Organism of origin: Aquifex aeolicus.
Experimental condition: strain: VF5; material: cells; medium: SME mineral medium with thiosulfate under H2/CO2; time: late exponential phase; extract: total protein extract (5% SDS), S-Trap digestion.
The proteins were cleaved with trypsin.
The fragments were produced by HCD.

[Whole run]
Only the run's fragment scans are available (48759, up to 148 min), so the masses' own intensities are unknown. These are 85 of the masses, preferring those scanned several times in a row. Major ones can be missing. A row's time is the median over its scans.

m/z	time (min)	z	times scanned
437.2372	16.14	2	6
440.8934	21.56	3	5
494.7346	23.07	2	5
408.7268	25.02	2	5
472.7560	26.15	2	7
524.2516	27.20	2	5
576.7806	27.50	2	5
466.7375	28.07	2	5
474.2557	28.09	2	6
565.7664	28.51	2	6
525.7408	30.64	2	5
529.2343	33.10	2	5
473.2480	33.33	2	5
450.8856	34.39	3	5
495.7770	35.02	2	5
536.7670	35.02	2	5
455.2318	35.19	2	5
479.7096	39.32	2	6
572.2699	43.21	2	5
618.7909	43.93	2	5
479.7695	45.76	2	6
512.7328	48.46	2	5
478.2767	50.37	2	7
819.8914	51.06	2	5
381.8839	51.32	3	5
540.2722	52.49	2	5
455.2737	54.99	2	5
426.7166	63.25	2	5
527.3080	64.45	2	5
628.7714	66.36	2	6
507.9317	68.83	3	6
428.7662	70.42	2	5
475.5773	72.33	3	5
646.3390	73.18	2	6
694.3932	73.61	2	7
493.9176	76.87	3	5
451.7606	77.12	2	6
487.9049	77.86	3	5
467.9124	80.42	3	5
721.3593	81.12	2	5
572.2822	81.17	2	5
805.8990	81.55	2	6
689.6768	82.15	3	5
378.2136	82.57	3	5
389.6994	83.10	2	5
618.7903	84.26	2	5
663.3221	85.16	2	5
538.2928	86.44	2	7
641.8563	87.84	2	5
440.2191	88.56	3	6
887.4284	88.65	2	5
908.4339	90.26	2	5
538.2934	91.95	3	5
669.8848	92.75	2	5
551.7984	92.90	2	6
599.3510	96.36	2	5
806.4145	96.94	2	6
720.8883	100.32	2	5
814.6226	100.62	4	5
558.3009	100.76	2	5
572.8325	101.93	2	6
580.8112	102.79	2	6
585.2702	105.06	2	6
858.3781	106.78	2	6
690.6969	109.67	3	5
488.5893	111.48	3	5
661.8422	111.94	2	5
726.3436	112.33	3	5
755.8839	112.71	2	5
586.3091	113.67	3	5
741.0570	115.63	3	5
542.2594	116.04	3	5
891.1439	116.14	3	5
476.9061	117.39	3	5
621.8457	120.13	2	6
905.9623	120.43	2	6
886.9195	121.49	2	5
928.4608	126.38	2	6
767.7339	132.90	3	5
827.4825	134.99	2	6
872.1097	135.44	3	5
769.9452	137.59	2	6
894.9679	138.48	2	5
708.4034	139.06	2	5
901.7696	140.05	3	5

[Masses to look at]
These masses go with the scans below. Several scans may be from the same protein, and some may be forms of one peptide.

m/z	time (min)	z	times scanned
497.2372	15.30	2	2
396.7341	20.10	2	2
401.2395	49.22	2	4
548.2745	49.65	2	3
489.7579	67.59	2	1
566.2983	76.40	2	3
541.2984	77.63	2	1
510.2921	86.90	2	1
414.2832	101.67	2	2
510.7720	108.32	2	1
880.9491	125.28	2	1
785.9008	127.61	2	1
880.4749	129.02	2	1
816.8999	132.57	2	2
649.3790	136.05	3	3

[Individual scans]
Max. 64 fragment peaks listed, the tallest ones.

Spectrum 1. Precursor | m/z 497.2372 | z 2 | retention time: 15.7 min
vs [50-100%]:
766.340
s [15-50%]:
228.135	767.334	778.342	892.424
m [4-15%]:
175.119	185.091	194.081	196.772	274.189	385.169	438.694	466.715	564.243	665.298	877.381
Ranking:
1. VQTTEEMR	99%
Source protein: Coenzyme A biosynthesis bifunctional protein CoaBC (dfp, O66997)
What each peak is:
| m/z | ion |
|---|---|
| 766.340 | y6 |
| 228.135 | b2 |
| 877.381 | y7-NH3 |
| 175.119 | y1 |
| 665.298 | y5 |
| 564.243 | y4 |
| 438.694 | y7-H2O^2 |

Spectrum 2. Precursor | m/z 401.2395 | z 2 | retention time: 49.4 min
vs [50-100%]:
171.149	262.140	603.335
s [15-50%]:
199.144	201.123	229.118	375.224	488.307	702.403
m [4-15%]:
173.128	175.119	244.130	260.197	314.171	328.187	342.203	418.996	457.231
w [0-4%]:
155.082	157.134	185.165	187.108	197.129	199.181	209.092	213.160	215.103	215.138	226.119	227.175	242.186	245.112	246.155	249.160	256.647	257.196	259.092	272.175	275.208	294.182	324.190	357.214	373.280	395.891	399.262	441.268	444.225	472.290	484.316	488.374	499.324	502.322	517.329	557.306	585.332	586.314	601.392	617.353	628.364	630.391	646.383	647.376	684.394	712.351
Ranking:
1. VVDIIDK	99%
Source protein: Thiamine-binding protein domain-containing protein (aq_2067, O67847)
What each peak is:
| m/z | ion |
|---|---|
| 171.149 | a2 |
| 603.335 | y5 |
| 262.140 | y2 |
| 702.403 | y6 |
| 375.224 | y3 |
| 229.118 | internal DI |
| 201.123 | internal DI-CO |
| 488.307 | y4 |
| 199.144 | b2 |
| 328.187 | internal VDI |
| 342.203 | internal DII |
| 314.171 | b3 |
| 244.130 | y2-H2O |
| 457.231 | internal DIID |
| 199.181 | internal II-CO |
| 586.314 | y5-NH3 |
| 215.103 | internal VD |
| 245.112 | y2-NH3 |
| 357.214 | y3-H2O |
| 187.108 | internal VD-CO |
| 227.175 | internal II |
| 441.268 | internal VDII |
| 684.394 | y6-H2O |

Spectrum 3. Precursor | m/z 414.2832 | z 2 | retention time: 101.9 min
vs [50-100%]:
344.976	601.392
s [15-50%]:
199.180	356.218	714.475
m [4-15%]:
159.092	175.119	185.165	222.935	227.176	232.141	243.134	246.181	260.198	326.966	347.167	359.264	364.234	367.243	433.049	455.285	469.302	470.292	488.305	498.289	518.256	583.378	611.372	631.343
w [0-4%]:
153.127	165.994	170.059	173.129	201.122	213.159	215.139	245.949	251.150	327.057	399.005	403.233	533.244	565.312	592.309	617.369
Ranking:
1. ILLELVK	99%
Source protein: Coenzyme A biosynthesis bifunctional protein CoaBC (dfp, O66997)
What each peak is:
| m/z | ion |
|---|---|
| 601.392 | y5 |
| 199.180 | a2 |
| 714.475 | y6 |
| 356.218 | internal LLE |
| 227.176 | b2 |
| 246.181 | y2 |
| 488.305 | y4 |
| 359.264 | y3 |
| 583.378 | y5-H2O |
| 455.285 | internal LELV |
| 469.302 | b4 |
| 470.292 | y4-H2O |

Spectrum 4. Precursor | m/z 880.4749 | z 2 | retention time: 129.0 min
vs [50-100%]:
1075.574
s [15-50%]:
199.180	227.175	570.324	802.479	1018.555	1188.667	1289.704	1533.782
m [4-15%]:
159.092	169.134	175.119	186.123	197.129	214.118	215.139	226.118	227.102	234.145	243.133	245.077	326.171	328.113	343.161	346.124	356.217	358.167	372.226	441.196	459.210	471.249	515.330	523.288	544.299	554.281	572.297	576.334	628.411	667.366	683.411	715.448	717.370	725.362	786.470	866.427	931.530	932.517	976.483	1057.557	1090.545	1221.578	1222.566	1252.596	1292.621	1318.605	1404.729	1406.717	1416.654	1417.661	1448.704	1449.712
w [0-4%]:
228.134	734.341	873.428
Ranking:
1. LLEDTLGSESSINLIR	99%
Source protein: CRISPR-associated helicase Cas3 (aq_371, O66694)
What each peak is:
| m/z | ion |
|---|---|
| 1075.574 | y10 |
| 199.180 | a2 |
| 1188.667 | y11 |
| 1018.555 | y9 |
| 227.175 | b2 |
| 802.479 | y7 |
| 1533.782 | y14 |
| 1289.704 | y12 |
| 243.133 | internal LE |
| 931.530 | y8 |
| 215.139 | internal TL |
| 1404.729 | y13 |
| 175.119 | y1 |
| 554.281 | b5-H2O |
| 572.297 | b5 |
| 328.113 | internal EDT-H2O |
| 715.448 | y6 |
| 515.330 | y4 |
| 197.129 | internal TL-H2O |
| 459.210 | internal LEDT |
| 667.366 | b6-H2O |
| 471.249 | b4 |
| 356.217 | b3 |
| 245.077 | internal ED |
| 346.124 | internal EDT |
| 1057.557 | y10-H2O |
| 628.411 | y5 |
| 544.299 | a5 |
| 228.134 | internal IN |

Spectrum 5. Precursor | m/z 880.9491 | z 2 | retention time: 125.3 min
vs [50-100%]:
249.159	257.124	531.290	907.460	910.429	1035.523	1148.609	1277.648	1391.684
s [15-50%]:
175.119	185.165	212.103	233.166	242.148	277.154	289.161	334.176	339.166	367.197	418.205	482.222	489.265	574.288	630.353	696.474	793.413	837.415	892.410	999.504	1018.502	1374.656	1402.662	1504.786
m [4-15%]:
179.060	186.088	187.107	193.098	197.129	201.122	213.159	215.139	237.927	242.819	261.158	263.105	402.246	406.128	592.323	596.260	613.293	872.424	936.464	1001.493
Ranking:
1. GAQLNELQNYVLENR	99%
Source protein: CRISPR-associated helicase Cas3 (aq_371, O66694)
What each peak is:
| m/z | ion |
|---|---|
| 1035.523 | y8 |
| 1391.684 | y11 |
| 1148.609 | y9 |
| 257.124 | b3 |
| 1277.648 | y10 |
| 907.460 | y7 |
| 531.290 | y4 |
| 289.161 | y2 |
| 1504.786 | y12 |
| 793.413 | y6 |
| 418.205 | y3 |
| 175.119 | y1 |
| 1374.656 | y11-NH3 |
| 1018.502 | y8-NH3 |
| 630.353 | y5 |
| 185.165 | internal VL-CO |
| 242.148 | internal QL |
| 837.415 | b8-NH3 |
| 596.260 | b6-NH3 |
| 213.159 | internal VL |
| 872.424 | precursor-NH3^2 |
| 613.293 | b6 |

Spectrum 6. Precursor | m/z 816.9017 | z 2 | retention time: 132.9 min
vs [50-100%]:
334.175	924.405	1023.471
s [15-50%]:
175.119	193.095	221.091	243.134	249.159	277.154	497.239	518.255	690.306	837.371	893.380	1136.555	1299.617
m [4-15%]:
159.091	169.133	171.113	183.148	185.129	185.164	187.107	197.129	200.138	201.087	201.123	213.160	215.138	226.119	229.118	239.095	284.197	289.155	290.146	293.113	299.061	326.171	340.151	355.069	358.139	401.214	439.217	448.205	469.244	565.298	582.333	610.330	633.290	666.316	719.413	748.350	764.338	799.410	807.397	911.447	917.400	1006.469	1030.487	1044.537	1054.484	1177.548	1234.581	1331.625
Ranking:
1. GYIYIVSFGDVEDR	99%
Source protein: Archaemetzincin (aq_459, O66764)
What each peak is:
| m/z | ion |
|---|---|
| 1023.471 | y9 |
| 924.405 | y8 |
| 334.175 | b3 |
| 1136.555 | y10 |
| 1299.617 | y11 |
| 690.306 | y6 |
| 175.119 | y1 |
| 837.371 | y7 |
| 518.255 | y4 |
| 497.239 | b4 |
| 221.091 | b2 |
| 277.154 | internal YI |
| 193.095 | a2 |
| 249.159 | internal YI-CO |
| 469.244 | a4 |
| 213.160 | internal IV |
| 185.164 | internal IV-CO |
| 229.118 | internal VE |
| 290.146 | y2 |
| 201.123 | internal VE-CO |
| 187.107 | internal VS |
Likely co-fragmented peptide: GVFPDLIEMDAASNR (2+), giving y6 633.290, y7 764.338, y8 893.380, y12 1331.625

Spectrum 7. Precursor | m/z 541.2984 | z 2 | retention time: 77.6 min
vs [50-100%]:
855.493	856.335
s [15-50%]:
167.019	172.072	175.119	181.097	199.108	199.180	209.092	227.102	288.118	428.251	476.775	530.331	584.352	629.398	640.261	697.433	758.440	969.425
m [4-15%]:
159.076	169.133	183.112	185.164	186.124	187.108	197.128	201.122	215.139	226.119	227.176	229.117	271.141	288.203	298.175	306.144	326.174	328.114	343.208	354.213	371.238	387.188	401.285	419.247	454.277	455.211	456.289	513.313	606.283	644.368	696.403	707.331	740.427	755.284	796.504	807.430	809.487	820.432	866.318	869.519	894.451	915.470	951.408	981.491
Ranking:
1. EPPEVEIIR	99%
Source protein: Coenzyme A biosynthesis bifunctional protein CoaBC (dfp, O66997)
What each peak is:
| m/z | ion |
|---|---|
| 855.493 | y7 |
| 199.180 | internal II-CO |
| 629.398 | y5 |
| 530.331 | y4 |
| 199.108 | a2 |
| 428.251 | y7^2 |
| 227.102 | b2 |
| 209.092 | b2-H2O |
| 758.440 | y6 |
| 175.119 | y1 |
| 476.775 | y8^2 |
| 227.176 | internal II |
| 401.285 | y3 |
| 288.203 | y2 |
| 201.122 | internal EV-CO |
| 419.247 | y7-H2O^2 |
| 740.427 | y6-H2O |
| 455.211 | internal PEVE |
| 306.144 | b3-H2O |
| 229.117 | internal EV |

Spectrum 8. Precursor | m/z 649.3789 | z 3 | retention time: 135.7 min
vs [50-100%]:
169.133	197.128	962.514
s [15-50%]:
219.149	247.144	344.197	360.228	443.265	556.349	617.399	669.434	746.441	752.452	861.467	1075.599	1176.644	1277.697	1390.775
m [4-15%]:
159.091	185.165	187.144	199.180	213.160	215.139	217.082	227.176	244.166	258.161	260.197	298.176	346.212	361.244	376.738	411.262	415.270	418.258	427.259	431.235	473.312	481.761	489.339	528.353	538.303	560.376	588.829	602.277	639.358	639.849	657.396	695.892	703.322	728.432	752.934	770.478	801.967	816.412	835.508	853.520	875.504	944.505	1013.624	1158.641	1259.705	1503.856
Ranking: no confident match

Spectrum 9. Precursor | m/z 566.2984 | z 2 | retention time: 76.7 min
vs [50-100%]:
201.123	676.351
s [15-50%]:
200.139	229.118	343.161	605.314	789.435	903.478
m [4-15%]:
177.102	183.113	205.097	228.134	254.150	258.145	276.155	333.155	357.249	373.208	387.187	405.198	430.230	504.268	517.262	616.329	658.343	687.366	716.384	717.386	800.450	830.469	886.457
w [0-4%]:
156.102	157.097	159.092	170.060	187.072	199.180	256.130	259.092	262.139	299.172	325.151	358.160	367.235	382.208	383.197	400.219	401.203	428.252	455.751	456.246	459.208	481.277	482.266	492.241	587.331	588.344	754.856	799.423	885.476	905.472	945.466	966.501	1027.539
Ranking:
1. DINIATVEEK	99%
Source protein: Thiamine-binding protein domain-containing protein (aq_2067, O67847)
What each peak is:
| m/z | ion |
|---|---|
| 201.123 | a2 |
| 676.351 | y6 |
| 903.478 | y8 |
| 343.161 | b3 |
| 229.118 | b2 |
| 789.435 | y7 |
| 605.314 | y5 |
| 200.139 | internal IN-CO |
| 387.187 | y3-H2O |
| 228.134 | internal IN |
| 405.198 | y3 |
| 276.155 | y2 |
| 886.457 | y8-NH3 |
| 504.268 | y4 |
| 258.145 | y2-H2O |
| 658.343 | y6-H2O |
| 456.246 | b4 |
| 401.203 | internal ATVE |
| 428.252 | a4 |
| 400.219 | internal NIAT |
| 299.172 | internal NIA |
| 325.151 | b3-H2O |
| 259.092 | internal EE |
| 885.476 | y8-H2O |
| 358.160 | internal VEE |
| 459.208 | internal TVEE |

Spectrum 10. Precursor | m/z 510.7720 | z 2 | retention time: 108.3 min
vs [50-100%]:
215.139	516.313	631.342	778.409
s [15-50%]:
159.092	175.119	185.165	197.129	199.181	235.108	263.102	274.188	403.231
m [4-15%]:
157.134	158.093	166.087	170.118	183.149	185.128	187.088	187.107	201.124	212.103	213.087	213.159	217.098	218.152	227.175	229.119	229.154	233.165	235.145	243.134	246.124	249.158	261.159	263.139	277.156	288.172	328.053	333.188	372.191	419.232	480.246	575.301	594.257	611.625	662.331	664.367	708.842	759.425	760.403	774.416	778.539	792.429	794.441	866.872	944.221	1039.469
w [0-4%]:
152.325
Ranking:
1. EIFDLEVR	99%
Source protein: Archaemetzincin (aq_459, O66764)
What each peak is:
| m/z | ion |
|---|---|
| 778.409 | y6 |
| 215.139 | a2 |
| 631.342 | y5 |
| 516.313 | y4 |
| 274.188 | y2 |
| 235.108 | internal FD-CO |
| 175.119 | y1 |
| 263.102 | internal FD |
| 403.231 | y3 |
| 243.134 | b2 |
| 201.124 | internal DL-CO |
| 760.403 | y6-H2O |
| 261.159 | internal IF |
| 158.093 | y1-NH3 |
| 233.165 | internal IF-CO |
| 229.119 | internal DL |
| 372.191 | b3-H2O |

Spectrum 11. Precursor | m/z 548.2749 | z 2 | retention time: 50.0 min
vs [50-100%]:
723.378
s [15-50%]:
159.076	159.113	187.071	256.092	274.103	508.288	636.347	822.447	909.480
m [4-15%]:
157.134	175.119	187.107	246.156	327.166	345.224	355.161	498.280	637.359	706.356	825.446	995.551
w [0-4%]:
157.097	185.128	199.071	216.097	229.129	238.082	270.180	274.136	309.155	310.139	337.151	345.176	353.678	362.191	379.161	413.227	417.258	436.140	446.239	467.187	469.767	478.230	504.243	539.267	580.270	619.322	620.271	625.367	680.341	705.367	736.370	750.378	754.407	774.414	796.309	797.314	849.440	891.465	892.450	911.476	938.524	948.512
Ranking:
1. GESVSQYVAR	99%
Source protein: Thiamine-binding protein domain-containing protein (aq_2067, O67847)
What each peak is:
| m/z | ion |
|---|---|
| 723.378 | y6 |
| 909.480 | y8 |
| 187.071 | b2 |
| 256.092 | b3-H2O |
| 508.288 | y4 |
| 274.103 | b3 |
| 822.447 | y7 |
| 159.076 | a2 |
| 159.113 | internal SV-CO |
| 636.347 | y5 |
| 175.119 | y1 |
| 246.156 | y2 |
| 345.224 | y3 |
| 187.107 | internal SV |
| 355.161 | b4-H2O |
| 706.356 | y6-NH3 |
| 216.097 | internal SQ |
| 446.239 | y8-H2O^2 |
| 379.161 | internal SQY |
| 619.322 | y5-NH3 |
| 705.367 | y6-H2O |
| 539.267 | precursor-H2O^2 |
| 891.465 | y8-H2O |
| 362.191 | y6^2 |
| 229.129 | y2-NH3 |
| 892.450 | y8-NH3 |
| 478.230 | internal VSQY |
| 353.678 | y6-NH3^2 |
Likely co-fragmented peptide: VGLAEHELVK (2+), giving b2 157.097, b3 270.180, y5 625.367, y6 754.407, y7 825.446, b9 948.512, y9 995.551

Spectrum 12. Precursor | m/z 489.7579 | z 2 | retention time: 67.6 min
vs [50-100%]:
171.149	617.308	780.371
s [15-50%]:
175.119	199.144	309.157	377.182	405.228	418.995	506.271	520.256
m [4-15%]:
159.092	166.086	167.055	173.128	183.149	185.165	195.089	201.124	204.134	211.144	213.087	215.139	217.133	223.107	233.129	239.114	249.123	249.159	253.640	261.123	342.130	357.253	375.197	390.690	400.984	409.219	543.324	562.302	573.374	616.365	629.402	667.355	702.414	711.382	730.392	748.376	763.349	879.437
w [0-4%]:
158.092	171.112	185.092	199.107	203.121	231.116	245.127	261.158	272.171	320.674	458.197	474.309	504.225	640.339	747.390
Ranking:
1. VVYPDMVR	99%
Source protein: Archaemetzincin (aq_459, O66764)
What each peak is:
| m/z | ion |
|---|---|
| 617.308 | y5 |
| 780.371 | y6 |
| 171.149 | a2 |
| 199.144 | b2 |
| 175.119 | y1 |
| 309.157 | y5^2 |
| 405.228 | y3 |
| 520.256 | y4 |
| 879.437 | y7 |
| 390.690 | y6^2 |
| 763.349 | y6-NH3 |
| 213.087 | internal PD |
| 261.123 | internal YP |
| 233.129 | internal YP-CO |
| 185.092 | internal PD-CO |
| 158.092 | y1-NH3 |
| 203.121 | internal MV-CO |
| 231.116 | internal MV |

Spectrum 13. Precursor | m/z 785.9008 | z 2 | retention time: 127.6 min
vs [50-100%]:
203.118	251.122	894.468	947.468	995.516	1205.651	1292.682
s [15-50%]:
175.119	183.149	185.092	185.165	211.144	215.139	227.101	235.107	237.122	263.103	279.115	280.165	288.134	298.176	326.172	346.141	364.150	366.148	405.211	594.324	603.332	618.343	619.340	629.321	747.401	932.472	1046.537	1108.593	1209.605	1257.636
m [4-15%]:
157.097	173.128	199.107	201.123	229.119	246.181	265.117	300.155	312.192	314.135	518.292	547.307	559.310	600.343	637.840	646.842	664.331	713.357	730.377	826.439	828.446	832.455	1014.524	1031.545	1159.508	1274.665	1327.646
Ranking:
1. FMSPLTFQTLSGNK	99%
Source protein: Coenzyme A biosynthesis bifunctional protein CoaBC (dfp, O66997)
What each peak is:
| m/z | ion |
|---|---|
| 995.516 | y9 |
| 251.122 | a2 |
| 1205.651 | y11 |
| 894.468 | y8 |
| 1292.682 | y12 |
| 603.332 | y11^2 |
| 279.115 | b2 |
| 619.340 | y6 |
| 183.149 | internal PL-CO |
| 747.401 | y7 |
| 405.211 | y4 |
| 215.139 | internal LT |
| 280.165 | internal SPL-H2O |
| 185.092 | internal SP |
| 1108.593 | y10 |
| 211.144 | internal PL |
| 594.324 | y11-H2O^2 |
| 298.176 | internal SPL |
| 366.148 | b3 |
| 646.842 | y12^2 |
| 201.123 | internal LS |
| 518.292 | y5 |
| 312.192 | internal PLT |
| 730.377 | y7-NH3 |
| 1274.665 | y12-H2O |
| 637.840 | y12-H2O^2 |
| 173.128 | internal LS-CO |
| 157.097 | internal SP-CO |

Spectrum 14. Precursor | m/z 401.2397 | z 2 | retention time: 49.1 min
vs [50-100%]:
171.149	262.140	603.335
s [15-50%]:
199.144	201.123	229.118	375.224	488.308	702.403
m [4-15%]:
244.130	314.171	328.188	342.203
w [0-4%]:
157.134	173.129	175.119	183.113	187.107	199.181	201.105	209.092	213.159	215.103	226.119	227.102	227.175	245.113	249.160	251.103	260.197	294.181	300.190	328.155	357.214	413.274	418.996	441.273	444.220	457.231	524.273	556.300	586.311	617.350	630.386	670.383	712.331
Same precursor as scan 2 and at about the same time. The peaks in common include that scan's b2, b3, y2, y3, y4, y5 and y6.
Ranking:
1. VVDIIDK	99%
Source protein: Thiamine-binding protein domain-containing protein (aq_2067, O67847)
What each peak is:
| m/z | ion |
|---|---|
| 171.149 | a2 |
| 603.335 | y5 |
| 262.140 | y2 |
| 702.403 | y6 |
| 375.224 | y3 |
| 229.118 | internal DI |
| 201.123 | internal DI-CO |
| 199.144 | b2 |
| 488.308 | y4 |
| 328.188 | internal VDI |
| 342.203 | internal DII |
| 244.130 | y2-H2O |
| 314.171 | b3 |
| 457.231 | internal DIID |
| 586.311 | y5-NH3 |
| 215.103 | internal VD |
| 245.113 | y2-NH3 |
| 357.214 | y3-H2O |
| 199.181 | internal II-CO |
| 187.107 | internal VD-CO |
| 227.175 | internal II |
| 441.273 | internal VDII |

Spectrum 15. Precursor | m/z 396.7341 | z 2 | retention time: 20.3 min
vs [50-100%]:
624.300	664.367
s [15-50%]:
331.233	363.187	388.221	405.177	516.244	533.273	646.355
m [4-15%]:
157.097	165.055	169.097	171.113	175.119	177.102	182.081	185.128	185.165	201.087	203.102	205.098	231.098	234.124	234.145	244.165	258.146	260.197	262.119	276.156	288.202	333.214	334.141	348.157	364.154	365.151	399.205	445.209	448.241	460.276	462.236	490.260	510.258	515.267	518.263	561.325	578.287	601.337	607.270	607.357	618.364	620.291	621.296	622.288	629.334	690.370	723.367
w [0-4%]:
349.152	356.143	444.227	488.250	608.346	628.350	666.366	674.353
Ranking:
1. KGFEALK	99%
Source protein: Thiamine-binding protein domain-containing protein (aq_2067, O67847)
What each peak is:
| m/z | ion |
|---|---|
| 664.367 | y6 |
| 388.221 | precursor-NH3^2 |
| 405.177 | internal GFEA |
| 533.273 | b5 |
| 516.244 | b5-NH3 |
| 331.233 | y3 |
| 646.355 | b6 |
| 260.197 | y2 |
| 334.141 | internal GFE |
| 618.364 | a6 |
| 205.098 | internal GF |
| 348.157 | internal FEA |
| 460.276 | y4 |
| 462.236 | b4 |
| 445.209 | b4-NH3 |
| 169.097 | b2-NH3 |
| 177.102 | internal GF-CO |
| 515.267 | b5-H2O |
| 201.087 | internal EA |
| 629.334 | b6-NH3 |
| 185.128 | internal AL |
| 444.227 | b4-H2O |
| 628.350 | b6-H2O |

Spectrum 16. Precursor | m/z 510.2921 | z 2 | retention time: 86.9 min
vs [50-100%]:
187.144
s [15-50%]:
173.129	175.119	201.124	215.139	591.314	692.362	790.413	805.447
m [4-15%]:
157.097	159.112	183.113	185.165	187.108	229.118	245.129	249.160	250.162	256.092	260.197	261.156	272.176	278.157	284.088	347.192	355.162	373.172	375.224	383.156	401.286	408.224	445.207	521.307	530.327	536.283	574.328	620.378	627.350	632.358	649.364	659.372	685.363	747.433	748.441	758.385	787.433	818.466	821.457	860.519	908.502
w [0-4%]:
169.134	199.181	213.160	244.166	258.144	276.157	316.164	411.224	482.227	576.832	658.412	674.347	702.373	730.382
Ranking:
1. TILTPFAEK	90%
Source protein: Coenzyme A biosynthesis bifunctional protein CoaBC (dfp, O66997)
What each peak is:
| m/z | ion |
|---|---|
| 187.144 | a2 |
| 805.447 | y7 |
| 591.314 | y5 |
| 215.139 | b2 |
| 692.362 | y6 |
| 445.207 | internal PFAE |
| 347.192 | y3 |
| 787.433 | y7-H2O |
| 258.144 | y2-H2O |
| 316.164 | internal PFA |
| 276.157 | y2 |
| 674.347 | y6-H2O |

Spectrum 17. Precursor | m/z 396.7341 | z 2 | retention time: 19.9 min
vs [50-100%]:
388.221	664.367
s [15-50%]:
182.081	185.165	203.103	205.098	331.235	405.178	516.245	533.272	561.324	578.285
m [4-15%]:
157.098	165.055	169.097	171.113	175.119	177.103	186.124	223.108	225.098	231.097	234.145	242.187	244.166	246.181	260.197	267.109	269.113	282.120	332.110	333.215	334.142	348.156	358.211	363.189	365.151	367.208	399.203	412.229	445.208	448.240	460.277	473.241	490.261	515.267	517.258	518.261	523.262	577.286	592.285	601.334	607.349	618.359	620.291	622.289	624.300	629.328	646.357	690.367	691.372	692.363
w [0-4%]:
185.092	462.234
Same precursor as scan 15 and at about the same time. Recurring here: that scan's b4, b5, b6, y2, y3, y4 and y6.
Ranking:
1. KGFEALK	99%
Source protein: Thiamine-binding protein domain-containing protein (aq_2067, O67847)
What each peak is:
| m/z | ion |
|---|---|
| 664.367 | y6 |
| 388.221 | precursor-NH3^2 |
| 405.178 | internal GFEA |
| 533.272 | b5 |
| 205.098 | internal GF |
| 516.245 | b5-NH3 |
| 331.235 | y3 |
| 334.142 | internal GFE |
| 260.197 | y2 |
| 646.357 | b6 |
| 607.349 | y5 |
| 618.359 | a6 |
| 445.208 | b4-NH3 |
| 348.156 | internal FEA |
| 169.097 | b2-NH3 |
| 177.103 | internal GF-CO |
| 629.328 | b6-NH3 |
| 460.277 | y4 |
| 223.108 | b4-NH3^2 |
| 515.267 | b5-H2O |
| 242.187 | y2-H2O |
| 186.124 | b2 |
| 462.234 | b4 |

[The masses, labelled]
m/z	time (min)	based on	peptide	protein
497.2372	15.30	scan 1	VQTTEEMR	dfp
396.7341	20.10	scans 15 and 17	KGFEALK	Thiamine-binding protein domain-containing protein (O67847)
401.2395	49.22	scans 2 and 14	VVDIIDK	Thiamine-binding protein domain-containing protein (O67847)
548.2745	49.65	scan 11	GESVSQYVAR	Thiamine-binding protein domain-containing protein (O67847)
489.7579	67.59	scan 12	VVYPDMVR	Archaemetzincin (O66764)
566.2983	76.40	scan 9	DINIATVEEK	Thiamine-binding protein domain-containing protein (O67847)
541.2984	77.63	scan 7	EPPEVEIIR	dfp
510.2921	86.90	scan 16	TILTPFAEK	dfp
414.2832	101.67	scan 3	ILLELVK	dfp
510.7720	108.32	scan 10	EIFDLEVR	Archaemetzincin (O66764)
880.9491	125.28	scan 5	GAQLNELQNYVLENR	CRISPR-associated helicase Cas3 (O66694)
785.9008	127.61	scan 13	FMSPLTFQTLSGNK	dfp
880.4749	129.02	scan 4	LLEDTLGSESSINLIR	CRISPR-associated helicase Cas3 (O66694)
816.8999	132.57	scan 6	GYIYIVSFGDVEDR	Archaemetzincin (O66764)
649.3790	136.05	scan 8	unknown	-

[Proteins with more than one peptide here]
- Scans 1, 3, 7, 13 and 16: 5 peptides of Coenzyme A biosynthesis bifunctional protein CoaBC (dfp, O66997). These scans cover residues 32-54, 234-250 and 288-294 of its 388 residues.
- Scans 2, 9, 11, 14, 15 and 17: 4 peptides of Thiamine-binding protein domain-containing protein (aq_2067, O67847). These scans cover residues 60-76, 104-110 and 146-155 of its 157 residues.
- Scans 4 and 5: 2 peptides of CRISPR-associated helicase Cas3 (aq_371, O66694). These scans cover residues 222-236 and 424-439 of its 729 residues.
- Scans 6, 10 and 12: 3 peptides of Archaemetzincin (aq_459, O66764). These scans cover residues 2-15, 26-33 and 64-71 of its 174 residues.